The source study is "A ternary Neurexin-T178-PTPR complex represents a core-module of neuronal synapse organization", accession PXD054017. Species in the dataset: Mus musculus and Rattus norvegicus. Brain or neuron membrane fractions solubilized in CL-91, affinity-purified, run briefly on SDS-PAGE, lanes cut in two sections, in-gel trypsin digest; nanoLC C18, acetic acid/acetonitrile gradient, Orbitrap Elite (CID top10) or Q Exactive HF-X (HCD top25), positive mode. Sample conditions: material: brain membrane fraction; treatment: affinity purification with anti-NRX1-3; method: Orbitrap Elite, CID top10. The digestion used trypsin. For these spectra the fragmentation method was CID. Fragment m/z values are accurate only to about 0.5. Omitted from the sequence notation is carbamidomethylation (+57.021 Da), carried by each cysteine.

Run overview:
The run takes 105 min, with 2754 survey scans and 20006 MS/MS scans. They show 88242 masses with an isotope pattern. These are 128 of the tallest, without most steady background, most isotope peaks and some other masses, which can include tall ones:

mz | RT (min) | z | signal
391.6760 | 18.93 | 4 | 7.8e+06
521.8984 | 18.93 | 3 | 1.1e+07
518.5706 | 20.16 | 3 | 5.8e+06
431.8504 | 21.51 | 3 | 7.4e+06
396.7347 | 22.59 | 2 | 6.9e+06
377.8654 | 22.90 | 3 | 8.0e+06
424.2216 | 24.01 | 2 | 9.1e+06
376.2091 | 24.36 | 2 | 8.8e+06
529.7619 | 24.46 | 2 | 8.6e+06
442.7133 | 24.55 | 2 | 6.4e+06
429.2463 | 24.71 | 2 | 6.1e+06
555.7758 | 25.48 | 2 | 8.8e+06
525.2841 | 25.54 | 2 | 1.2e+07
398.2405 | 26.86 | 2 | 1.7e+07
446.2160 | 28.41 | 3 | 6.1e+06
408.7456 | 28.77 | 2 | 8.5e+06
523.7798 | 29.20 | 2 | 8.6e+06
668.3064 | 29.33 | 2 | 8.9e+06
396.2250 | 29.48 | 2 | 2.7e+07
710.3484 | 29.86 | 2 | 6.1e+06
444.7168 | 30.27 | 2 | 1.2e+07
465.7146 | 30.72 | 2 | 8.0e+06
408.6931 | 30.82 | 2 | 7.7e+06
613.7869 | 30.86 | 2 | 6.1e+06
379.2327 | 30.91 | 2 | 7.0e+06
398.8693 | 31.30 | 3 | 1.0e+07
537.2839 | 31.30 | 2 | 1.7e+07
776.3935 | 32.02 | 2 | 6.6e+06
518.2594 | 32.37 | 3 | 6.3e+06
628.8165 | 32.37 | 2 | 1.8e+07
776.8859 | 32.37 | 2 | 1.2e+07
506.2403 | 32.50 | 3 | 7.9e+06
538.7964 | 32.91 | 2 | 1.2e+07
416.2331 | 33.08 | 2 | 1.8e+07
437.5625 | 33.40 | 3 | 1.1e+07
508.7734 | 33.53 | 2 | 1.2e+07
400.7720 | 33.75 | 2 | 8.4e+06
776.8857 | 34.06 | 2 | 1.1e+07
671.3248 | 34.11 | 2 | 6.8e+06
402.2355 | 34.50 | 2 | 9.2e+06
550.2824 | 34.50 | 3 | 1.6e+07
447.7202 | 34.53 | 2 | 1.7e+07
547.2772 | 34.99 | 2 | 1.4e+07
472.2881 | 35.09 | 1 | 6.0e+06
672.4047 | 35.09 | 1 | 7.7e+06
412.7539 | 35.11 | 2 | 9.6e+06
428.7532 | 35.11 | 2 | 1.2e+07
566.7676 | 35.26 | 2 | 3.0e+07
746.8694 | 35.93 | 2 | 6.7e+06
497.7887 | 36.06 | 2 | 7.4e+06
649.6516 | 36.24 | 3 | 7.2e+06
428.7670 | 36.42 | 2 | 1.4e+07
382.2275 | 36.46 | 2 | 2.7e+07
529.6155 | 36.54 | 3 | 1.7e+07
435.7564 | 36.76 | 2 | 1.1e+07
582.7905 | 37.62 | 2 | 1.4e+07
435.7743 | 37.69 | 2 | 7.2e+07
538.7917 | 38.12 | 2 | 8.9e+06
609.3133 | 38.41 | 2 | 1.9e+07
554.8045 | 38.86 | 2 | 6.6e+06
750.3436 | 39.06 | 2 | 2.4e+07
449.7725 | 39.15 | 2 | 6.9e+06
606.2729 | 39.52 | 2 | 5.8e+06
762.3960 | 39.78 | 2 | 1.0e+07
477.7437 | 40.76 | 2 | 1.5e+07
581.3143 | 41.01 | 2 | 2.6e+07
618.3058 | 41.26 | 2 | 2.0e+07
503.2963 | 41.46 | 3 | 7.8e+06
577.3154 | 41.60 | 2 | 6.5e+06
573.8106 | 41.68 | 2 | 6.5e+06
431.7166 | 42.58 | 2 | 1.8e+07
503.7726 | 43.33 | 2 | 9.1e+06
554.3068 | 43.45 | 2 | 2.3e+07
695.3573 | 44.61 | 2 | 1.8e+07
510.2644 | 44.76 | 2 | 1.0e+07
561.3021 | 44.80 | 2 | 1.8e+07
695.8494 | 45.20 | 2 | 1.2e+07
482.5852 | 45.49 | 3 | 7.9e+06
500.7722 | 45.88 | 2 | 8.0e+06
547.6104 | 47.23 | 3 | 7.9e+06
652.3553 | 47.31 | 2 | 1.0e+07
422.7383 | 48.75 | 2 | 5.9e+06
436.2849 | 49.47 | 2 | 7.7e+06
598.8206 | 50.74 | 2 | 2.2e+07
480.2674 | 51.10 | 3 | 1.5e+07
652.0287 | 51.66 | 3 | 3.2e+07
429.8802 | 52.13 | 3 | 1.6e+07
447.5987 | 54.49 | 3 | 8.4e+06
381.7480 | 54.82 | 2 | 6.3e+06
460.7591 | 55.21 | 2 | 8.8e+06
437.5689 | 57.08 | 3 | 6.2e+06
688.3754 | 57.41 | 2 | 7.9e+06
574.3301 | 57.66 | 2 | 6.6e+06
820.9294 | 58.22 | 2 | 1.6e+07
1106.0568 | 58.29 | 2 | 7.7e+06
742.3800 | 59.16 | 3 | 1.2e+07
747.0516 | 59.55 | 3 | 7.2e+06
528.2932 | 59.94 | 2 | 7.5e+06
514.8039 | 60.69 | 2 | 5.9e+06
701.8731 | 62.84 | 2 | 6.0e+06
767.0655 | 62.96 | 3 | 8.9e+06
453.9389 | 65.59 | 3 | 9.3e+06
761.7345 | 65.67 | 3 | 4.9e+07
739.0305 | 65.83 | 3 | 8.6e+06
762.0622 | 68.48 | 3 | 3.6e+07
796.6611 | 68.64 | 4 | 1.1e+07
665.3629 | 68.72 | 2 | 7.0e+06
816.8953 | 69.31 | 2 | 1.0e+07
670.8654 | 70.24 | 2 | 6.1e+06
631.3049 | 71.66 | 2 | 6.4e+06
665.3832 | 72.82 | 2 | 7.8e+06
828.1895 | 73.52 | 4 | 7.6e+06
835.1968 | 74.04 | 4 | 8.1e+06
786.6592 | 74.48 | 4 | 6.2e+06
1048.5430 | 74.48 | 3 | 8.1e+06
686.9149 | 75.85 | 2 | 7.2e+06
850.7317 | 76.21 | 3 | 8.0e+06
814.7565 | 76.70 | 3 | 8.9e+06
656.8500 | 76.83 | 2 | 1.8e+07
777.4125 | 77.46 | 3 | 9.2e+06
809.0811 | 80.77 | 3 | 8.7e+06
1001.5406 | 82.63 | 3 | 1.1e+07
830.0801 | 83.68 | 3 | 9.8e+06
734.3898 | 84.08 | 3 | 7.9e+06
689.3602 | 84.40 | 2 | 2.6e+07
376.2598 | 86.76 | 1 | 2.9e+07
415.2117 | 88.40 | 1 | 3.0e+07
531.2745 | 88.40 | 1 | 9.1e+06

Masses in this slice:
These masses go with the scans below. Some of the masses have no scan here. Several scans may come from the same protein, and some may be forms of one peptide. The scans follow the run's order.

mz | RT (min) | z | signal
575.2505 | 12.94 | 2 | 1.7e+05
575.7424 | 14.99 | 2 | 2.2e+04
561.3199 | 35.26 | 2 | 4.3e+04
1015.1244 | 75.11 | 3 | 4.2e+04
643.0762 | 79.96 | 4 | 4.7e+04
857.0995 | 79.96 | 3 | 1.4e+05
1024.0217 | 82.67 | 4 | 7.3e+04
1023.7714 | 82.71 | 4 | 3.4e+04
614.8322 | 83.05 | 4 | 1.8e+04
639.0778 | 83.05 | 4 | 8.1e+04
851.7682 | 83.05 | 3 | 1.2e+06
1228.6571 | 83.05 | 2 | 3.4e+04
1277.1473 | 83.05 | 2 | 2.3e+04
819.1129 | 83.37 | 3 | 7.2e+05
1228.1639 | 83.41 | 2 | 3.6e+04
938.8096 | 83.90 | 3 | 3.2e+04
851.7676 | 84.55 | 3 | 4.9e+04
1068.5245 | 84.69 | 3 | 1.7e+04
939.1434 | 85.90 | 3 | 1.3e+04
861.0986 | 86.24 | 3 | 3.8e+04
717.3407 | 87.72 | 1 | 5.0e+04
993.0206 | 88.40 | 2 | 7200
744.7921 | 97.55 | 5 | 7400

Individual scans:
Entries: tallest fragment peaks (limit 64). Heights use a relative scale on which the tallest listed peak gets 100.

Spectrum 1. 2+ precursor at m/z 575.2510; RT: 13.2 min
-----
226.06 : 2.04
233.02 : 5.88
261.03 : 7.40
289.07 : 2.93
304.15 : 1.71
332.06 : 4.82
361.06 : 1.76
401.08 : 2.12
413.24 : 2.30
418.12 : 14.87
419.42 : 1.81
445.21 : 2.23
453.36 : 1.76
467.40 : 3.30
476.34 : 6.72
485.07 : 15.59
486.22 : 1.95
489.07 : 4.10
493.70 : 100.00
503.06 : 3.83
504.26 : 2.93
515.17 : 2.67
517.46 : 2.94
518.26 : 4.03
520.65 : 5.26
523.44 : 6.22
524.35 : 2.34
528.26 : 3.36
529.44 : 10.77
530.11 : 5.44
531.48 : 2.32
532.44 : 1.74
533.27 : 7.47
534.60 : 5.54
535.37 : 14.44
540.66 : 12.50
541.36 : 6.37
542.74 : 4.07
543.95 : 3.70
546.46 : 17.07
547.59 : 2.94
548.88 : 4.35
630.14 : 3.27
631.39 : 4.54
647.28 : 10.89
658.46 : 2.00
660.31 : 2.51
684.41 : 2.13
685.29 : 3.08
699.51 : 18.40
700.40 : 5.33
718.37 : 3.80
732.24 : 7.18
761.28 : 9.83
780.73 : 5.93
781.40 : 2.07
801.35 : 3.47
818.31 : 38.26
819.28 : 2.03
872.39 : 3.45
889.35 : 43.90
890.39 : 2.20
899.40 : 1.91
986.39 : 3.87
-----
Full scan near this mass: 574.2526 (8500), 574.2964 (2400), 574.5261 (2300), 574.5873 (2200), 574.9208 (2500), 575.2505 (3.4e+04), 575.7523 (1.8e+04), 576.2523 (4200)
Best match: YPAGNNDNER
Posterior probability: 0.99
Alternatives: none close
What each peak is: 233.02 = a2, 261.03 = b2, 332.06 = b3, 418.12 = y3, 493.70 = y9++, 515.17 = y4-H2O, 533.27 = y4, 647.28 = y5, 732.24 = b7, 761.28 = y6, 801.35 = y7-NH3, 818.31 = y7, 819.28 = y7 isotope, 872.39 = y8-NH3, 889.35 = y8, 890.39 = y8 isotope, 986.39 = y9

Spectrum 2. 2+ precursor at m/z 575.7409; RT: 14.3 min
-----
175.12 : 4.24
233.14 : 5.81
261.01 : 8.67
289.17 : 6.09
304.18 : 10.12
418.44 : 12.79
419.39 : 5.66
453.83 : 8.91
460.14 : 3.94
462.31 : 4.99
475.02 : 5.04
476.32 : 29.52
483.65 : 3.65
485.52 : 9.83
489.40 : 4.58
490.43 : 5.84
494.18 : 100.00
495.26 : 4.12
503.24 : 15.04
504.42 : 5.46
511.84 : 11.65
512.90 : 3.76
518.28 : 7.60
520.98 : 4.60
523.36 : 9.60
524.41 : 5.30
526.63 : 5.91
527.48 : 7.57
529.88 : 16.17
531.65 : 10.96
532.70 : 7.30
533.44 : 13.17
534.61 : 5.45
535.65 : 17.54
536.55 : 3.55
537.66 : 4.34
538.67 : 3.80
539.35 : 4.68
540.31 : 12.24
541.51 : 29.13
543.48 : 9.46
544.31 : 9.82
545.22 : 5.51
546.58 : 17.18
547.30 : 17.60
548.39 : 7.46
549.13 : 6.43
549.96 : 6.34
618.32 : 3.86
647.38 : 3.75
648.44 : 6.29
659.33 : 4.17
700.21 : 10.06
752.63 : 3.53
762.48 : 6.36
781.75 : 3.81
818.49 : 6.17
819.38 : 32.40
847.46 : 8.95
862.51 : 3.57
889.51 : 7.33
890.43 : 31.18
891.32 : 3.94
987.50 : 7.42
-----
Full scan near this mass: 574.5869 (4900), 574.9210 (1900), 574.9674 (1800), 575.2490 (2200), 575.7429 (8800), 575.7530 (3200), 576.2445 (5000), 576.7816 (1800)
Against scan 1, this peptide measures about 0.98 Da heavier. Recurring here: scan 1's b2, y3, y4 and y9++.
Best match: YPAGNN[+0.9840]DNER
Posterior probability: 0.65
Alternatives: YPAGN[+0.9840]NDNER, probability 0.20; YPAGNNDN[+0.9840]ER, probability 0.10
Positional isomers that this scan does not fully resolve.
What each peak is (first sequence): 175.12 = y1, 233.14 = a2, 261.01 = b2, 304.18 = y2 or a3, 418.44 = y3, 494.18 = y9++, 503.24 = b5, 504.42 = b5 isotope, 533.44 = y4, 534.61 = y4 isotope, 618.32 = b6, 648.44 = y5, 762.48 = y6, 819.38 = y7, 847.46 = b8, 890.43 = y8, 891.32 = y8 isotope, 987.50 = y9

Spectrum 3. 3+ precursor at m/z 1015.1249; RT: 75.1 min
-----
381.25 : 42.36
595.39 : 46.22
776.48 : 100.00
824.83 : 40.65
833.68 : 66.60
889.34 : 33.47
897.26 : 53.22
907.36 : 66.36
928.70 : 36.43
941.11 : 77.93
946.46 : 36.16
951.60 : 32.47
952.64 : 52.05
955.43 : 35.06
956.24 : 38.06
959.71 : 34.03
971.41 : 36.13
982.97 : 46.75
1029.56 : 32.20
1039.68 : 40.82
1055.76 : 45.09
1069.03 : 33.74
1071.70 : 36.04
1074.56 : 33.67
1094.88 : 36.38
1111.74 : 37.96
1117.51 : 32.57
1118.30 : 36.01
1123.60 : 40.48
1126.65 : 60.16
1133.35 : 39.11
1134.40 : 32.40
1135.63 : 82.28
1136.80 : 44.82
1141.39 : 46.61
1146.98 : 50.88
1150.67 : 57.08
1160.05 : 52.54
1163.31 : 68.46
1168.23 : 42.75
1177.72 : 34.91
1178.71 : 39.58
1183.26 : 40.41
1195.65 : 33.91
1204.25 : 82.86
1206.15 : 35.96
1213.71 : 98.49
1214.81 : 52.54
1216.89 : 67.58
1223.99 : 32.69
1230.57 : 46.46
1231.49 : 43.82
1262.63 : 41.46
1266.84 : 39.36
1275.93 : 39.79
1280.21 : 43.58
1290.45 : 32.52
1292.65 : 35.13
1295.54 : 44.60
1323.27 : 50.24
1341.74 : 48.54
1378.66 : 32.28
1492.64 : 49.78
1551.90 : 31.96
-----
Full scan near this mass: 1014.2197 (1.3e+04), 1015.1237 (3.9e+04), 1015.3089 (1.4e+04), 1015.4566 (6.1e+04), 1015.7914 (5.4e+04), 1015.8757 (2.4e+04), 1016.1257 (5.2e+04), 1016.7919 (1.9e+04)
Best match: GSEYFCYDLS[+27.9949]QNPIQSSSDEITLSFK
Posterior probability: 0.85
Alternatives: none close
What each peak is: 381.25 = y3, 595.39 = y5, 776.48 = y14++, 833.68 = y15++, 907.36 = b7, 952.64 = y8, 959.71 = b16++, 1039.68 = y9, 1069.03 = y19++, 1117.51 = b9-H2O, 1126.65 = y10, 1150.67 = y20++, 1213.71 = y11, 1214.81 = y11 isotope, 1230.57 = y21++, 1275.93 = b22++, 1341.74 = y12, 1378.66 = b11, 1492.64 = b12, 1551.90 = y14

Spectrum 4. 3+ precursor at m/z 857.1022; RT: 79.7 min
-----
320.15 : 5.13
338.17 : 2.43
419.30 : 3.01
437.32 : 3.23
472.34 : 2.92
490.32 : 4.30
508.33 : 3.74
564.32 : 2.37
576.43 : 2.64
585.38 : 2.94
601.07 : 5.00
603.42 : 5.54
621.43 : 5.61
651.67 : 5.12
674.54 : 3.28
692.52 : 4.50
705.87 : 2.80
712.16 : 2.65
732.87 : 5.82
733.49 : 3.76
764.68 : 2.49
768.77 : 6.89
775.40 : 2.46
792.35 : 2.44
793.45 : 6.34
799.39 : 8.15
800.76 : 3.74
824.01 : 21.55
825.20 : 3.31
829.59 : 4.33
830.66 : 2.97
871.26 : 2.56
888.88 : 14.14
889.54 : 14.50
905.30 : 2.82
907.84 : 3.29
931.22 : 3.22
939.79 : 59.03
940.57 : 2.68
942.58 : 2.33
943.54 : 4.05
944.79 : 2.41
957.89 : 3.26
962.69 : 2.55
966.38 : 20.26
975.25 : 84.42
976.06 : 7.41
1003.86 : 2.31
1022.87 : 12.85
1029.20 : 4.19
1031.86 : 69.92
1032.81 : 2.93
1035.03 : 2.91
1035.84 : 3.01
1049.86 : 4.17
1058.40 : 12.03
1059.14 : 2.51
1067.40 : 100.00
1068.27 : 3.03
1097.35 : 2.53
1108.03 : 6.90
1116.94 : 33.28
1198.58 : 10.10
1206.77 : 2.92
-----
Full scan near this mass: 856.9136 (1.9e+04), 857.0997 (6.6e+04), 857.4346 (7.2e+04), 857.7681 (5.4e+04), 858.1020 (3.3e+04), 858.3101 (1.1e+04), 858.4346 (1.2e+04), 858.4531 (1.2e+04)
Best match: SSYVALATLQAYTSM[+15.9949]HLFFQFK
Posterior probability: 0.99
Alternatives: none close
What each peak is: 338.17 = b3, 419.30 = b4-H2O, 437.32 = b4, 490.32 = b5-H2O, 508.33 = b5, 603.42 = b6-H2O, 621.43 = b6, 692.52 = b7, 799.39 = y20+++, 829.59 = y6, 830.66 = y6 isotope, 888.88 = y14++, 939.79 = y15++, 975.25 = y16++, 1022.87 = y17-H2O++, 1031.86 = y17++, 1058.40 = y18-H2O++, 1067.40 = y18++, 1116.94 = y19++, 1198.58 = y20++

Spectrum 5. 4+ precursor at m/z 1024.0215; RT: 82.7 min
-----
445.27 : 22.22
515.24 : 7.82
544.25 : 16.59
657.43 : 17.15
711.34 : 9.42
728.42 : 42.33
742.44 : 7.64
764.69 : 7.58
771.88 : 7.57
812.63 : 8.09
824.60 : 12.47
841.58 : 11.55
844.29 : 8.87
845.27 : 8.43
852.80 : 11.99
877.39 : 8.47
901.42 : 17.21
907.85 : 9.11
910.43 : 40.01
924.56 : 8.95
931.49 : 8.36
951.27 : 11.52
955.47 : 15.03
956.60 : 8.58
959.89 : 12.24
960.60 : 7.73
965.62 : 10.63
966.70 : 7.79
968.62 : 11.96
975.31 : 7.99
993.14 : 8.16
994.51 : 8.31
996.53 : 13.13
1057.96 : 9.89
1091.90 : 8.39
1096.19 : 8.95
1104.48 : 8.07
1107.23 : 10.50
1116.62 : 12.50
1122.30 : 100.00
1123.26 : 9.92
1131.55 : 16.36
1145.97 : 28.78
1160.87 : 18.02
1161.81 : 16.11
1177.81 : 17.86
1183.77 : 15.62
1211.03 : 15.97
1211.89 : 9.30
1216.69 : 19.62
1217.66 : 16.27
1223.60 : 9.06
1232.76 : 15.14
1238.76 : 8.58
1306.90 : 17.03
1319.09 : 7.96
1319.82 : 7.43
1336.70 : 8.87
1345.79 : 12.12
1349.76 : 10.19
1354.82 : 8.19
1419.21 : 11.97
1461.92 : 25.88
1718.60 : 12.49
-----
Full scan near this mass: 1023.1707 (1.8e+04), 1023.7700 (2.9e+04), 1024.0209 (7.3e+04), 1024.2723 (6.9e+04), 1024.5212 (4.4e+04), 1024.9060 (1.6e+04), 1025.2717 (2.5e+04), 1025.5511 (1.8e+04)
Best match: EQGQPFQGQLSGLYYNGLKVLNMAAENDANIAIVGNVR picked at isotope +1
Posterior probability: 0.35
Alternatives: EQGQPFQGQLSGLYYNGLKVLNMAAEN[+0.9840]DANIAIVGNVR, probability 0.25; EQGQPFQGQLSGLYYNGLKVLNMAAENDAN[+0.9840]IAIVGNVR, probability 0.15; EQGQPFQGQLSGLYYN[+0.9840]GLKVLNMAAENDANIAIVGNVR, probability 0.05
What each peak is (first sequence): 445.27 = y4, 544.25 = y5, 657.43 = y6, 728.42 = y7, 742.44 = y21+++, 841.58 = y8, 955.47 = y9, 956.60 = y9 isotope, 1319.09 = b24++, 1345.79 = b25-H2O++, 1354.82 = b25++, 1419.21 = b26++, 1718.60 = b32++

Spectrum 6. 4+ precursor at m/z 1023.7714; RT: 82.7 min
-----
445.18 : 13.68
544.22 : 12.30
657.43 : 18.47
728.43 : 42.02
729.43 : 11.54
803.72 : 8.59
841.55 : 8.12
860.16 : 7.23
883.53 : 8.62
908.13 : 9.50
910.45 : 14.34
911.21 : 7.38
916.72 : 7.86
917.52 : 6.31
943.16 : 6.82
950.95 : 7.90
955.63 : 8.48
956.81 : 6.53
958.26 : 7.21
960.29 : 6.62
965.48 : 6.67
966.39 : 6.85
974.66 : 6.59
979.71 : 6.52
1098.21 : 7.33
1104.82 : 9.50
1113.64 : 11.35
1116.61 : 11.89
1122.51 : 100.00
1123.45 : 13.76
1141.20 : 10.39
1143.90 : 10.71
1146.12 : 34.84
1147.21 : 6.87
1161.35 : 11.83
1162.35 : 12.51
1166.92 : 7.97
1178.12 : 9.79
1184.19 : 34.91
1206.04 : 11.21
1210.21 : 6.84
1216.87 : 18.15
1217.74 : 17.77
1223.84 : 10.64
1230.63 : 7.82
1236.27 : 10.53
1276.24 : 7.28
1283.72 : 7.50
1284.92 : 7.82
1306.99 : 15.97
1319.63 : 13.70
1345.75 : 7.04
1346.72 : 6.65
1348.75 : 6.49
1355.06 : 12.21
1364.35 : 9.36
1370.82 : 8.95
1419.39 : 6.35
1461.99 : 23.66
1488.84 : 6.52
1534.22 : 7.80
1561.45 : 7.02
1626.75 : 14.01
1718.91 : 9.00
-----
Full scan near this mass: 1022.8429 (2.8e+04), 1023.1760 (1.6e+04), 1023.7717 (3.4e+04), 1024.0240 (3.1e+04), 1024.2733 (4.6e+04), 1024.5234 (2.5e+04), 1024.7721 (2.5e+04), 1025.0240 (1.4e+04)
Best match: EQGQPFQGQLSGLYYNGLKVLNMAAENDANIAIVGNVR
Posterior probability: 0.90
Alternatives: none close
What each peak is: 445.18 = y4, 544.22 = y5, 657.43 = y6, 728.43 = y7, 729.43 = y7 isotope, 841.55 = y8, 908.13 = y25+++, 943.16 = y18++, 955.63 = y9, 956.81 = y9 isotope, 1161.35 = b21++, 1283.72 = b23++, 1319.63 = b24++, 1345.75 = b25-H2O++, 1355.06 = b25++, 1370.82 = b13, 1419.39 = b26++, 1626.75 = b30++

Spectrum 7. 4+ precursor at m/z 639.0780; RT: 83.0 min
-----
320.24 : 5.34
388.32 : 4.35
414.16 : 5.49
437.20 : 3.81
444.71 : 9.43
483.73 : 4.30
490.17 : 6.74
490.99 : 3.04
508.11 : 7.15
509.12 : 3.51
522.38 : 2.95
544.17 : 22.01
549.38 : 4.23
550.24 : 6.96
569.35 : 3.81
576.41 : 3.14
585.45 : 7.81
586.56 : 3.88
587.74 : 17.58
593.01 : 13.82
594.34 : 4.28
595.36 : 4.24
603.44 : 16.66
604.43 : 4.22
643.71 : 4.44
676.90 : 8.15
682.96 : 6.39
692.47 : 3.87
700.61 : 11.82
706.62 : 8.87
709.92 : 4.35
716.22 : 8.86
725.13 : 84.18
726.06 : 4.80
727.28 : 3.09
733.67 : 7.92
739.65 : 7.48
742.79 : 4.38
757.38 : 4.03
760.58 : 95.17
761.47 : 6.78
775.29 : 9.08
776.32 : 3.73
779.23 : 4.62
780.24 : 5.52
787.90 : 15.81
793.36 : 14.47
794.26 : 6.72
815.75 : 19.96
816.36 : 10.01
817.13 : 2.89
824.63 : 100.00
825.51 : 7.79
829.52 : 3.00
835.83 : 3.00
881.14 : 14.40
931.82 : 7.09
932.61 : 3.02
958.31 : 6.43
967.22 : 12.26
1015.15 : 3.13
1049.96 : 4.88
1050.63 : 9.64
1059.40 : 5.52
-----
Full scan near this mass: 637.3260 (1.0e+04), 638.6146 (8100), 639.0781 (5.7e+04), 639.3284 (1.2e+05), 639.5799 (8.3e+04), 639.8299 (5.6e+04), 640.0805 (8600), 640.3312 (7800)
Against scan 4, the neutral mass is about 16.00 Da lighter. Shared peaks include scan 4's b4 and b5. Shifted by that mass, divided by the ion's charge: that scan's y14++ to 881.14, y16++ to 967.22.
Best match: SSYVALATLQAYTSMHLFFQFK
Posterior probability: 0.99
Alternatives: none close
What each peak is: 437.20 = b4, 490.17 = b5-H2O, 490.99 = b5-H2O isotope, 508.11 = b5, 544.17 = b11-H2O++ or y13-H2O+++, 569.35 = y4, 587.74 = y14+++, 593.01 = y9++, 706.62 = y18+++, 716.22 = y5, 725.13 = y11++, 760.58 = y12++, 775.29 = b8-H2O, 776.32 = b8-H2O isotope, 793.36 = b8, 815.75 = y13-NH3++ or y13-H2O++, 824.63 = y13++, 881.14 = y14++, 967.22 = y16++

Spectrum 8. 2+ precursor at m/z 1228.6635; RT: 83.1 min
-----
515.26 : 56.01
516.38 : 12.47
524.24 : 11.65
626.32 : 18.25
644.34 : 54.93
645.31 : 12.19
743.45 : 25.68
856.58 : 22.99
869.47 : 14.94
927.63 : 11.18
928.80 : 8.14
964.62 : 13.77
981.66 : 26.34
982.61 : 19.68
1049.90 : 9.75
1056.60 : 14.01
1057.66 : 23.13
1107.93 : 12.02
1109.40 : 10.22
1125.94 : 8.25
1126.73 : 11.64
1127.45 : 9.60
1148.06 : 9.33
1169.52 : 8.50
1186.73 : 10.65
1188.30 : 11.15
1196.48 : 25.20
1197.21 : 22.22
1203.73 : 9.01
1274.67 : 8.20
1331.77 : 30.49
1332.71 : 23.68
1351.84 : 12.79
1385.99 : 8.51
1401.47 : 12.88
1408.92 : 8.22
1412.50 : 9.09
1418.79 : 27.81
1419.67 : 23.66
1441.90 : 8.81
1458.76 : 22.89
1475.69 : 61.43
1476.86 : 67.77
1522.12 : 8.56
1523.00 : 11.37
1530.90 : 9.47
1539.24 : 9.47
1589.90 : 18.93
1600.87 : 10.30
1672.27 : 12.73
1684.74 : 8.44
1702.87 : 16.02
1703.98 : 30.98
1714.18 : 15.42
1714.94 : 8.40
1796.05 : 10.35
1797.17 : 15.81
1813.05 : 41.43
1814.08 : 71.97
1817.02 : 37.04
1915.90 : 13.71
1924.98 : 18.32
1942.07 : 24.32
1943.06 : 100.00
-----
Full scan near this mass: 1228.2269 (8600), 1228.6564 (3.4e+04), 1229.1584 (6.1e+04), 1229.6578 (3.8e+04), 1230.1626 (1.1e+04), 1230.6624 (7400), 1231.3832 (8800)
Best match: NGAVSLVINLGSGAFEALVEPVN[+0.9840]GK
Posterior probability: 0.90
Alternatives: none close
What each peak is: 515.26 = y5, 516.38 = y5 isotope, 524.24 = b6-H2O, 626.32 = y6-H2O, 644.34 = y6, 645.31 = y6 isotope, 743.45 = y7, 856.58 = y8, 927.63 = y9, 928.80 = y9 isotope, 964.62 = b10-NH3, 981.66 = b10, 982.61 = b10 isotope, 1056.60 = y10, 1107.93 = y22++, 1186.73 = y11-NH3, 1203.73 = y11, 1274.67 = y12, 1331.77 = y13, 1332.71 = y13 isotope, 1418.79 = y14, 1419.67 = y14 isotope, 1458.76 = y15-NH3, 1475.69 = y15, 1476.86 = y15 isotope, 1600.87 = b17, 1702.87 = y17, 1796.05 = b19-NH3, 1813.05 = b19, 1924.98 = b20-NH3, 1942.07 = b20

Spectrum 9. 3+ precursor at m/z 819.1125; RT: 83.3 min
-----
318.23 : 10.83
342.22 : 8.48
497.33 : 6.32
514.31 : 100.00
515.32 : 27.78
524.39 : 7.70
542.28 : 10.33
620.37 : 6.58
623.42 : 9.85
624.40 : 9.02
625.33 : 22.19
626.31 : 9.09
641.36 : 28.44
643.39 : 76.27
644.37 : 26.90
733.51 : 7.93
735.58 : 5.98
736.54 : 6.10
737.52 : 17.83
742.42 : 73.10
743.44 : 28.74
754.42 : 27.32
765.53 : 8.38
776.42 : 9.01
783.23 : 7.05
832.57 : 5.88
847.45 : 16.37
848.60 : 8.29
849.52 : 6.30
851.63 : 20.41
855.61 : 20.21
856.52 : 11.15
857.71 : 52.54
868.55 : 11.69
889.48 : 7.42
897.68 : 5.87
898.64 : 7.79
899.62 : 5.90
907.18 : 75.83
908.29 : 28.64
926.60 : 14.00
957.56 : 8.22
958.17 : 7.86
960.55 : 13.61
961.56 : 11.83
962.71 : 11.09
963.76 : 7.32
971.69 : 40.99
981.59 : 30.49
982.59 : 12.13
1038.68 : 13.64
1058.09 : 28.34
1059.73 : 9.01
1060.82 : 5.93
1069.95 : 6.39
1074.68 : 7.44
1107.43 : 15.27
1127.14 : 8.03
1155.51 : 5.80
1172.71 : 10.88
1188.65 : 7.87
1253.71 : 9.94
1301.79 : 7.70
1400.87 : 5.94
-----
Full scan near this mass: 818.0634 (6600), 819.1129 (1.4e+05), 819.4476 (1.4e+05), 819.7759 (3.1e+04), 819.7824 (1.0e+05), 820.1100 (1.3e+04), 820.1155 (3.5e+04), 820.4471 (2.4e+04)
Best match: NGAVSLVINLGSGAFEALVEPVNGK
Posterior probability: 0.99
Alternatives: none close
What each peak is: 318.23 = y3, 342.22 = b4, 497.33 = y5-NH3, 514.31 = y5, 515.32 = y5 isotope, 524.39 = b6-H2O, 542.28 = b6, 623.42 = b7-H2O, 625.33 = y6-H2O, 641.36 = b7, 643.39 = y6, 644.37 = y6 isotope, 736.54 = b8-H2O, 742.42 = y7, 743.44 = y7 isotope, 754.42 = b8, 765.53 = b16++, 851.63 = y17++, 855.61 = y8, 856.52 = y8 isotope, 857.71 = b18++, 868.55 = b9, 907.18 = b19++, 926.60 = y9, 957.56 = y19++, 971.69 = b20++, 981.59 = b10, 982.59 = b10 isotope, 1038.68 = b11, 1107.43 = y22++, 1253.71 = b14, 1400.87 = b15

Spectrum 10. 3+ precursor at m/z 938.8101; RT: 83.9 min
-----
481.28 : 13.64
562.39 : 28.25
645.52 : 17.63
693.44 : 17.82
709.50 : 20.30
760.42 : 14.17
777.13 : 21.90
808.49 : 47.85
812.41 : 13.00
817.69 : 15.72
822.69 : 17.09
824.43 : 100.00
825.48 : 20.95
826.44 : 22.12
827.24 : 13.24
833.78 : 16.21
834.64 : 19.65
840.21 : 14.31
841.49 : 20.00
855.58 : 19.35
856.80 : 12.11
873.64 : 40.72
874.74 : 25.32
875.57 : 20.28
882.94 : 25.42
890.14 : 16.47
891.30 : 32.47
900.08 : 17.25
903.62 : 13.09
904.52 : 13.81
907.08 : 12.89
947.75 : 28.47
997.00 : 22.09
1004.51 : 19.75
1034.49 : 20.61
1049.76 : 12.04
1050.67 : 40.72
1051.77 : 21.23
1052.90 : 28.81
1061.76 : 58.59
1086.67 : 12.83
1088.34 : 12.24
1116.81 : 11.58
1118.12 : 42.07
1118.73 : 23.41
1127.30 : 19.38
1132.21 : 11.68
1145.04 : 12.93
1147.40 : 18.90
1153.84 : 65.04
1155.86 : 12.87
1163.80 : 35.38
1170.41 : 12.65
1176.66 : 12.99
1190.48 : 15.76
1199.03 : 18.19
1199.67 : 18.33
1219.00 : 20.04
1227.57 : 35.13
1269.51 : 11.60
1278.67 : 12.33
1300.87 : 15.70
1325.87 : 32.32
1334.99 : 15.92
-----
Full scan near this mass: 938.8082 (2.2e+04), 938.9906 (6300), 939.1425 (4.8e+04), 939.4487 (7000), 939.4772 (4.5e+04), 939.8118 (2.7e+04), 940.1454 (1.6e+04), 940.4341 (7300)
Best match: VDFFAIEMLDGHLYLLLDM[+15.9949]GSGTIK
Posterior probability: 0.95
Alternatives: none close
What each peak is: 562.39 = y6, 693.44 = b6, 709.50 = y7, 808.49 = y15-H2O++, 817.69 = y15++ or b14-H2O++, 824.43 = y8, 825.48 = y8 isotope, 826.44 = b14++, 882.94 = b15++, 1050.67 = y10, 1051.77 = y10 isotope, 1061.76 = y19++, 1118.12 = y20++, 1127.30 = b19++, 1153.84 = y21++, 1155.86 = b20++, 1163.80 = y11, 1227.57 = y22++ or b22++, 1300.87 = y23++, 1325.87 = b24-H2O++, 1334.99 = b24++

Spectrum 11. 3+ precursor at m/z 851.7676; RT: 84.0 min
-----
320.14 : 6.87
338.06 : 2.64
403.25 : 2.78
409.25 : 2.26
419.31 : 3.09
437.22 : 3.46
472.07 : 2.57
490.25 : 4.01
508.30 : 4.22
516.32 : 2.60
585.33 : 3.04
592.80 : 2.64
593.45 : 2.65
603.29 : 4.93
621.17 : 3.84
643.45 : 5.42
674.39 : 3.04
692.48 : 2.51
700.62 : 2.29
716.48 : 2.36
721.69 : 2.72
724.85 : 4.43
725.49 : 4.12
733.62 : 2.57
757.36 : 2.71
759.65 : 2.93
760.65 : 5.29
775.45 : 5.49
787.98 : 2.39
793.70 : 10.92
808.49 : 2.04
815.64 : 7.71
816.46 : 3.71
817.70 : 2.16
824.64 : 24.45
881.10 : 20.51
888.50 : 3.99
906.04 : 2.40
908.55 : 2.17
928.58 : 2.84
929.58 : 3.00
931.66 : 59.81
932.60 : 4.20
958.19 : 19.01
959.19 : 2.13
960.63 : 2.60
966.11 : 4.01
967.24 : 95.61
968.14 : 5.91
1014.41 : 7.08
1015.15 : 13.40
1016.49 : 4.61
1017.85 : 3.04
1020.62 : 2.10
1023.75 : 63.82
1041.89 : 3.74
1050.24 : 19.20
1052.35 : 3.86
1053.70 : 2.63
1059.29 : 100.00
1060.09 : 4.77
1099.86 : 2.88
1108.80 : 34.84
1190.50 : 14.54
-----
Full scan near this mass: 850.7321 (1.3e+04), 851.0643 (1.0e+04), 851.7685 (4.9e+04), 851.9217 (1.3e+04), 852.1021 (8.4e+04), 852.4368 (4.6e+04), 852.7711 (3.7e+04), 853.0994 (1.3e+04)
The same neutral mass as scan 7, at another charge. Recurring here: that scan's b4, b5, y11++, y13++, y14++ and y16++.
Best match: SSYVALATLQAYTSMHLFFQFK
Posterior probability: 0.99
Alternatives: none close
What each peak is: 320.14 = b3-H2O, 338.06 = b3, 437.22 = b4, 490.25 = b5-H2O, 508.30 = b5, 603.29 = b6-H2O, 674.39 = b7-H2O, 692.48 = b7, 724.85 = y11++, 793.70 = y20+++ or b8, 824.64 = y13++, 881.10 = y14++, 888.50 = b9-H2O, 931.66 = y15++, 958.19 = y16-H2O++, 967.24 = y16++, 1016.49 = b10-H2O, 1023.75 = y17++, 1050.24 = y18-H2O++, 1059.29 = y18++, 1108.80 = y19++, 1190.50 = y20++

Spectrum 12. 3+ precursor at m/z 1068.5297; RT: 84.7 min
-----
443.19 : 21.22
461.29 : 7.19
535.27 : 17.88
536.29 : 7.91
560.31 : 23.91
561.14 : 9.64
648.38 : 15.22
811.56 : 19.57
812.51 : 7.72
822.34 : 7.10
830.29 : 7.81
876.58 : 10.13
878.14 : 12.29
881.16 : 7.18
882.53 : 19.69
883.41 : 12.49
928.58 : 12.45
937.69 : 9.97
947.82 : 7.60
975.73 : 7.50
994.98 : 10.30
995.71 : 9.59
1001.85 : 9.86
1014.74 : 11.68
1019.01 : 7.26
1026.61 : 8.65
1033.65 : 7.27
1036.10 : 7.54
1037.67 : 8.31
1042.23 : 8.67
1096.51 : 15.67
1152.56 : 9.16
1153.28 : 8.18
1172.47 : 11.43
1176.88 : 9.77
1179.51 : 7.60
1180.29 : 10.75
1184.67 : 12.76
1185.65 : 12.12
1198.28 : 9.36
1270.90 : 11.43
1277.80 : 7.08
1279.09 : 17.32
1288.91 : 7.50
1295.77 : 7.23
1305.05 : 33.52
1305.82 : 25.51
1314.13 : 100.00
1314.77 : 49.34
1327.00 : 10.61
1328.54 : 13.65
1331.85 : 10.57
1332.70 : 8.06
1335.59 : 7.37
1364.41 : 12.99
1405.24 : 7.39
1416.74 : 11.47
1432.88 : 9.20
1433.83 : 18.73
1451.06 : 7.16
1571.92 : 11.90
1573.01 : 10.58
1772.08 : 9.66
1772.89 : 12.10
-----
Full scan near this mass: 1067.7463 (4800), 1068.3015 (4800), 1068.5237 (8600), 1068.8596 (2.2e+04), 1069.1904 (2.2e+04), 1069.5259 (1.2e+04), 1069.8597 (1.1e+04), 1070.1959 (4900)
Best match: [+27.9949]-YLSSVPSNFIGHLQSLTFNGMAYIDLCK
Posterior probability: 0.40
Alternatives: YLS[+27.9949]SVPSNFIGHLQSLTFNGMAYIDLCK, probability 0.25; YLSS[+27.9949]VPSNFIGHLQSLTFNGMAYIDLCK, probability 0.25
Positional isomers that this scan does not fully resolve.
What each peak is (first sequence): 461.29 = b4-H2O, 535.27 = y4, 536.29 = y4 isotope, 560.31 = b5-H2O, 561.14 = b5-H2O isotope, 648.38 = y5, 811.56 = y6, 812.51 = y6 isotope, 830.29 = b15++, 876.58 = b8, 881.16 = y15++, 882.53 = y7, 883.41 = y7 isotope, 1001.85 = b18-H2O++, 1096.51 = b20++, 1152.56 = b21-H2O++, 1184.67 = y10, 1279.09 = b23++, 1305.05 = y23-H2O++, 1314.13 = y23++, 1314.77 = y11-NH3, 1331.85 = y11, 1332.70 = y11 isotope, 1335.59 = b24++, 1432.88 = y12, 1571.92 = b14, 1573.01 = b14 isotope, 1772.08 = b16, 1772.89 = b16 isotope

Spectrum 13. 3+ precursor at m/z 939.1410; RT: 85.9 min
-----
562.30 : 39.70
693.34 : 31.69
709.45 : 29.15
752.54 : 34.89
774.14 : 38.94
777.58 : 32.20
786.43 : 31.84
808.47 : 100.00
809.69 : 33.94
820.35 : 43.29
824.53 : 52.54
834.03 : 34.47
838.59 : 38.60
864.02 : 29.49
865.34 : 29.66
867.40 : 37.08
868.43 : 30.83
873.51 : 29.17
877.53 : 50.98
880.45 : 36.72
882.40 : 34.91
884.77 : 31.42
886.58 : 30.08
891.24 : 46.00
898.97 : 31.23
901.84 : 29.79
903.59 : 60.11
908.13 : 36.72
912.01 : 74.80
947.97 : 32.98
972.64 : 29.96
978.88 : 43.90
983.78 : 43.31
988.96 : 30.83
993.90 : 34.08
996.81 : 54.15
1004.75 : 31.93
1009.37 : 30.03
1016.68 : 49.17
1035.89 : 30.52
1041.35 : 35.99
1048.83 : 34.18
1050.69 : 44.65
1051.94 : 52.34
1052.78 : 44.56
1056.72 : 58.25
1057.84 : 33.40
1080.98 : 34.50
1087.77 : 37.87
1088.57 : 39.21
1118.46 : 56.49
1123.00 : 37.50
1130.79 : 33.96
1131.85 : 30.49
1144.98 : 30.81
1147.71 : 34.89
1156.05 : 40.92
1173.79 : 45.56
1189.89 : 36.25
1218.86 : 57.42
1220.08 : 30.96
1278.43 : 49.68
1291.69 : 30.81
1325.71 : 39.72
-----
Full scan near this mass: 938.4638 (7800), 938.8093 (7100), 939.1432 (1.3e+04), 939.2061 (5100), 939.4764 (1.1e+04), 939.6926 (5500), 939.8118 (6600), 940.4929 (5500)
Best match: VDFFAIEM[+15.9949]LDGHLYLLLDMGSGTIK picked at isotope +1
Posterior probability: 0.98
Alternatives: none close
What each peak is: 562.30 = y6, 693.34 = y7 or b6, 808.47 = y8, 891.24 = b15++, 1147.71 = y11, 1278.43 = b23++

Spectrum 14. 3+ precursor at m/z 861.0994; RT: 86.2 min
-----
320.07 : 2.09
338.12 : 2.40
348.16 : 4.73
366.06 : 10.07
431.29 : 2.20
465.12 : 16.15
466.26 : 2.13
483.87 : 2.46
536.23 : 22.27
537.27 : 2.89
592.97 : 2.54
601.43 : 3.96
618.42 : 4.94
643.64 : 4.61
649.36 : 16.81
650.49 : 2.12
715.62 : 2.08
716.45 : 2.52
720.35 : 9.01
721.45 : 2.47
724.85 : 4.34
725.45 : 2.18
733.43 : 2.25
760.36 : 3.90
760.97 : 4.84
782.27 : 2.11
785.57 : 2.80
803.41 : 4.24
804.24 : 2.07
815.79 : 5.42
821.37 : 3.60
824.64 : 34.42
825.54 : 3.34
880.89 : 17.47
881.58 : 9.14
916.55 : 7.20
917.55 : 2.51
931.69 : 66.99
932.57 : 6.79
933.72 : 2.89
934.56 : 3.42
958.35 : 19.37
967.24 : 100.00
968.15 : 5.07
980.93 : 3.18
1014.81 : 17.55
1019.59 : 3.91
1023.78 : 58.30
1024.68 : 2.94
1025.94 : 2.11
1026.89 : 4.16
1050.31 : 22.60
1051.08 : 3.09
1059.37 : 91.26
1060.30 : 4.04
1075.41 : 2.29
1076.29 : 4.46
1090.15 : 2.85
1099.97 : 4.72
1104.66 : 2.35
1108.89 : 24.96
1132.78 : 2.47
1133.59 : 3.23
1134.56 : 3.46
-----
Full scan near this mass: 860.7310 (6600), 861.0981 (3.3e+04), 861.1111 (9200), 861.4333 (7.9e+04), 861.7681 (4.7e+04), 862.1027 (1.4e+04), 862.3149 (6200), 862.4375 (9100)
Against scan 7, this peptide measures about 27.99 Da heavier. Recurring here: that scan's y11++, y12++, y13++, y14++ and y16++. Moved by the same mass: that scan's b4 to 465.12, b5 to 536.23, b8 to 821.37.
Best match: [+27.9949]-SSYVALATLQAYTSMHLFFQFK
Posterior probability: 0.80
Alternatives: none close
What each peak is: 338.12 = a3, 348.16 = b3-H2O, 366.06 = b3, 465.12 = b4, 466.26 = b4 isotope, 536.23 = b5, 537.27 = b5 isotope, 649.36 = b6, 650.49 = b6 isotope, 720.35 = b7, 721.45 = b7 isotope, 724.85 = y11++, 760.36 = y12++, 803.41 = b8-H2O, 804.24 = b8-H2O isotope, 821.37 = b8, 824.64 = y13++, 880.89 = y14++, 931.69 = y15++, 934.56 = b9, 967.24 = y16++, 1014.81 = y17-H2O++, 1023.78 = y17++, 1050.31 = y18-H2O++, 1059.37 = y18++, 1108.89 = y19++, 1133.59 = b11

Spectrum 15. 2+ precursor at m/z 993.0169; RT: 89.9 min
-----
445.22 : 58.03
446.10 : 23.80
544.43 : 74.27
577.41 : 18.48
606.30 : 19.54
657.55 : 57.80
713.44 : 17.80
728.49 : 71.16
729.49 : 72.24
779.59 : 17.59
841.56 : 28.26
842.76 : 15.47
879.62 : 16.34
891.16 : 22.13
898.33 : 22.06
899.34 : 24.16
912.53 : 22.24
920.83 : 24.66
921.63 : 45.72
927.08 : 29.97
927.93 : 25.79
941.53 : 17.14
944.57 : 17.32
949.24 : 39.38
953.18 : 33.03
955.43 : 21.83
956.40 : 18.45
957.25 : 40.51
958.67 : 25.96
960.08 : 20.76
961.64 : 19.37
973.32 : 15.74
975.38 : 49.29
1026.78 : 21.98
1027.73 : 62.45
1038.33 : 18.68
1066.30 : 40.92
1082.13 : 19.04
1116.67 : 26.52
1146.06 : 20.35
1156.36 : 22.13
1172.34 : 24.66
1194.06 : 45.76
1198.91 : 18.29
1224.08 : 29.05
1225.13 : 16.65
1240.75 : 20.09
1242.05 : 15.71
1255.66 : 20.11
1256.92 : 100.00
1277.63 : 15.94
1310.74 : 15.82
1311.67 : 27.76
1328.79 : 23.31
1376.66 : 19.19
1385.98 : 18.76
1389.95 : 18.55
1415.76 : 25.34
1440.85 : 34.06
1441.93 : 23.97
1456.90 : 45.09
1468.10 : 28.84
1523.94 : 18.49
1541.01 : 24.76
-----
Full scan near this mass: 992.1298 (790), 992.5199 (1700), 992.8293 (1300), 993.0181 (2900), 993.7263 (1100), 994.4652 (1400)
Against scan 6, the neutral mass is about 2107.04 Da lighter. The peaks in common include scan 6's y4, y5, y6, y7 and y8.
Best match: VLNMAAENDAN[+0.9840]IAIVGNVR
Posterior probability: 0.80
Alternatives: VLNMAAEN[+0.9840]DANIAIVGNVR, probability 0.10
Positional isomers that this scan does not fully resolve.
What each peak is (first sequence): 445.22 = y4, 446.10 = y4 isotope, 544.43 = y5, 657.55 = y6, 728.49 = y7, 729.49 = b7, 841.56 = y8, 941.53 = b9-NH3, 958.67 = b9, 1027.73 = y10, 1240.75 = b12-NH3, 1256.92 = y12, 1310.74 = b13-H2O, 1311.67 = b13-NH3, 1328.79 = b13, 1385.98 = y13, 1456.90 = y14, 1523.94 = b15-NH3, 1541.01 = b15

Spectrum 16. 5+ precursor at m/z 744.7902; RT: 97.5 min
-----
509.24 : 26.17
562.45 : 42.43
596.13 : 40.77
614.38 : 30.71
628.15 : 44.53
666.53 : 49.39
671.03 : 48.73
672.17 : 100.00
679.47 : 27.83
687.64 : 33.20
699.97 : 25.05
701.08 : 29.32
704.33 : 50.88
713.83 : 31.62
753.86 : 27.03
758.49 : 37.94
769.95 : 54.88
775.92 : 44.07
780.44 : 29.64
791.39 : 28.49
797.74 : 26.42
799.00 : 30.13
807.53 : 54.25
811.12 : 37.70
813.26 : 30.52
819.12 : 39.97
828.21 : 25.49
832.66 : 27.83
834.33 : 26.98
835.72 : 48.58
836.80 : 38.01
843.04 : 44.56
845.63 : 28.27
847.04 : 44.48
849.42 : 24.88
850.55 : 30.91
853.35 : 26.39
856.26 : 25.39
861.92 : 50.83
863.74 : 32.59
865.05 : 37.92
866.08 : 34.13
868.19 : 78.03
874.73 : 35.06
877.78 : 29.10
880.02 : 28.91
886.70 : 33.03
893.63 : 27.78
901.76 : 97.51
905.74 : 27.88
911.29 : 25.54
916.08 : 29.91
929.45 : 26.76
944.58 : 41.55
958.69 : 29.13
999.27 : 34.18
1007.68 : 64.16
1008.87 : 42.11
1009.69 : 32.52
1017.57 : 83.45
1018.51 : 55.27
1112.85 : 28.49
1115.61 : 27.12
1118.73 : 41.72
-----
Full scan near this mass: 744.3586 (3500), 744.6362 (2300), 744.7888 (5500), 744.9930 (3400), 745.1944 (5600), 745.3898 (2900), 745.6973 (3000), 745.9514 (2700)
Best match: MKIHGVVAFKCENVATLDPITFETPESFISLPK picked at isotope +1
Posterior probability: 0.40
Alternatives: MKIHGVVAFKCEN[+0.9840]VATLDPITFETPESFISLPK, probability 0.25
The extra dalton could be deamidation or an isotope peak.
What each peak is (first sequence): 666.53 = b6, 701.08 = b12++, 791.39 = y7, 807.53 = b14++, 843.04 = b15++, 893.63 = b16++, 911.29 = y16++, 1007.68 = b18++, 1017.57 = y9, 1018.51 = y9 isotope, 1112.85 = b20++, 1118.73 = y10

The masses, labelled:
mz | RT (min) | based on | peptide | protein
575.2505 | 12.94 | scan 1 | YPAGNNDNER | Nrxn1
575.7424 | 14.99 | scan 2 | YPAGNN[+0.9840]DNER (site uncertain) | Nrxn1
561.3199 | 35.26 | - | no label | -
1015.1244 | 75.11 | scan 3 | GSEYFCYDLS[+27.9949]QNPIQSSSDEITLSFK | Nrxn1
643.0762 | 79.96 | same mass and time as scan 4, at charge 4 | SSYVALATLQAYTSM[+15.9949]HLFFQFK | Nrxn1
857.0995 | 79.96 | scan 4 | SSYVALATLQAYTSM[+15.9949]HLFFQFK | Nrxn1
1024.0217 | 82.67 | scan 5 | EQGQPFQGQLSGLYYNGLKVLNMAAENDANIAIVGNVR picked at isotope +1 (only a guess) | Nrxn1, if the peptide is right
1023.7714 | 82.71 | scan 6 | EQGQPFQGQLSGLYYNGLKVLNMAAENDANIAIVGNVR | Nrxn1
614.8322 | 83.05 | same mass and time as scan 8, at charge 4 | NGAVSLVINLGSGAFEALVEPVN[+0.9840]GK | Nrxn1
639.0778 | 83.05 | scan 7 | SSYVALATLQAYTSMHLFFQFK | Nrxn1
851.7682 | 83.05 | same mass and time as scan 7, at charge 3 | SSYVALATLQAYTSMHLFFQFK | Nrxn1
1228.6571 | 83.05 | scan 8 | NGAVSLVINLGSGAFEALVEPVN[+0.9840]GK | Nrxn1
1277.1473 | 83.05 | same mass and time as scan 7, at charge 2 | SSYVALATLQAYTSMHLFFQFK | Nrxn1
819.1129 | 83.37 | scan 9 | NGAVSLVINLGSGAFEALVEPVNGK | Nrxn1
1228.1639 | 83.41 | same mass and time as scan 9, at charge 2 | NGAVSLVINLGSGAFEALVEPVNGK | Nrxn1
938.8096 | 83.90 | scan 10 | VDFFAIEMLDGHLYLLLDM[+15.9949]GSGTIK | Nrxn1
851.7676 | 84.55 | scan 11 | SSYVALATLQAYTSMHLFFQFK | Nrxn1
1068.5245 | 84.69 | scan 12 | [+27.9949]-YLSSVPSNFIGHLQSLTFNGMAYIDLCK (site uncertain) | Nrxn1
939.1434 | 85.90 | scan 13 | VDFFAIEM[+15.9949]LDGHLYLLLDMGSGTIK picked at isotope +1 | Nrxn1
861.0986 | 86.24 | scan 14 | [+27.9949]-SSYVALATLQAYTSMHLFFQFK (uncertain) | Nrxn1, if the peptide is right
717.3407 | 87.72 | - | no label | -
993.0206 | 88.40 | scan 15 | VLNMAAENDAN[+0.9840]IAIVGNVR (site uncertain) | Nrxn1
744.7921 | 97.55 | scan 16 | MKIHGVVAFKCENVATLDPITFETPESFISLPK picked at isotope +1 (only a guess) | Nrxn1, if the peptide is right

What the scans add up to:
- Scans 1, 2, 3, 4, 6, 7, 8, 9, 10, 11, 12, 13 and 15: 8 peptides of Neurexin-1 (Nrxn1, Q9CS84). These scans cover residues 288-313, 337-361, 545-569, 864-891, 920-941, 1244-1253 and 1295-1332 of its 1514 residues. Scans 5, 14 and 16 may belong here too.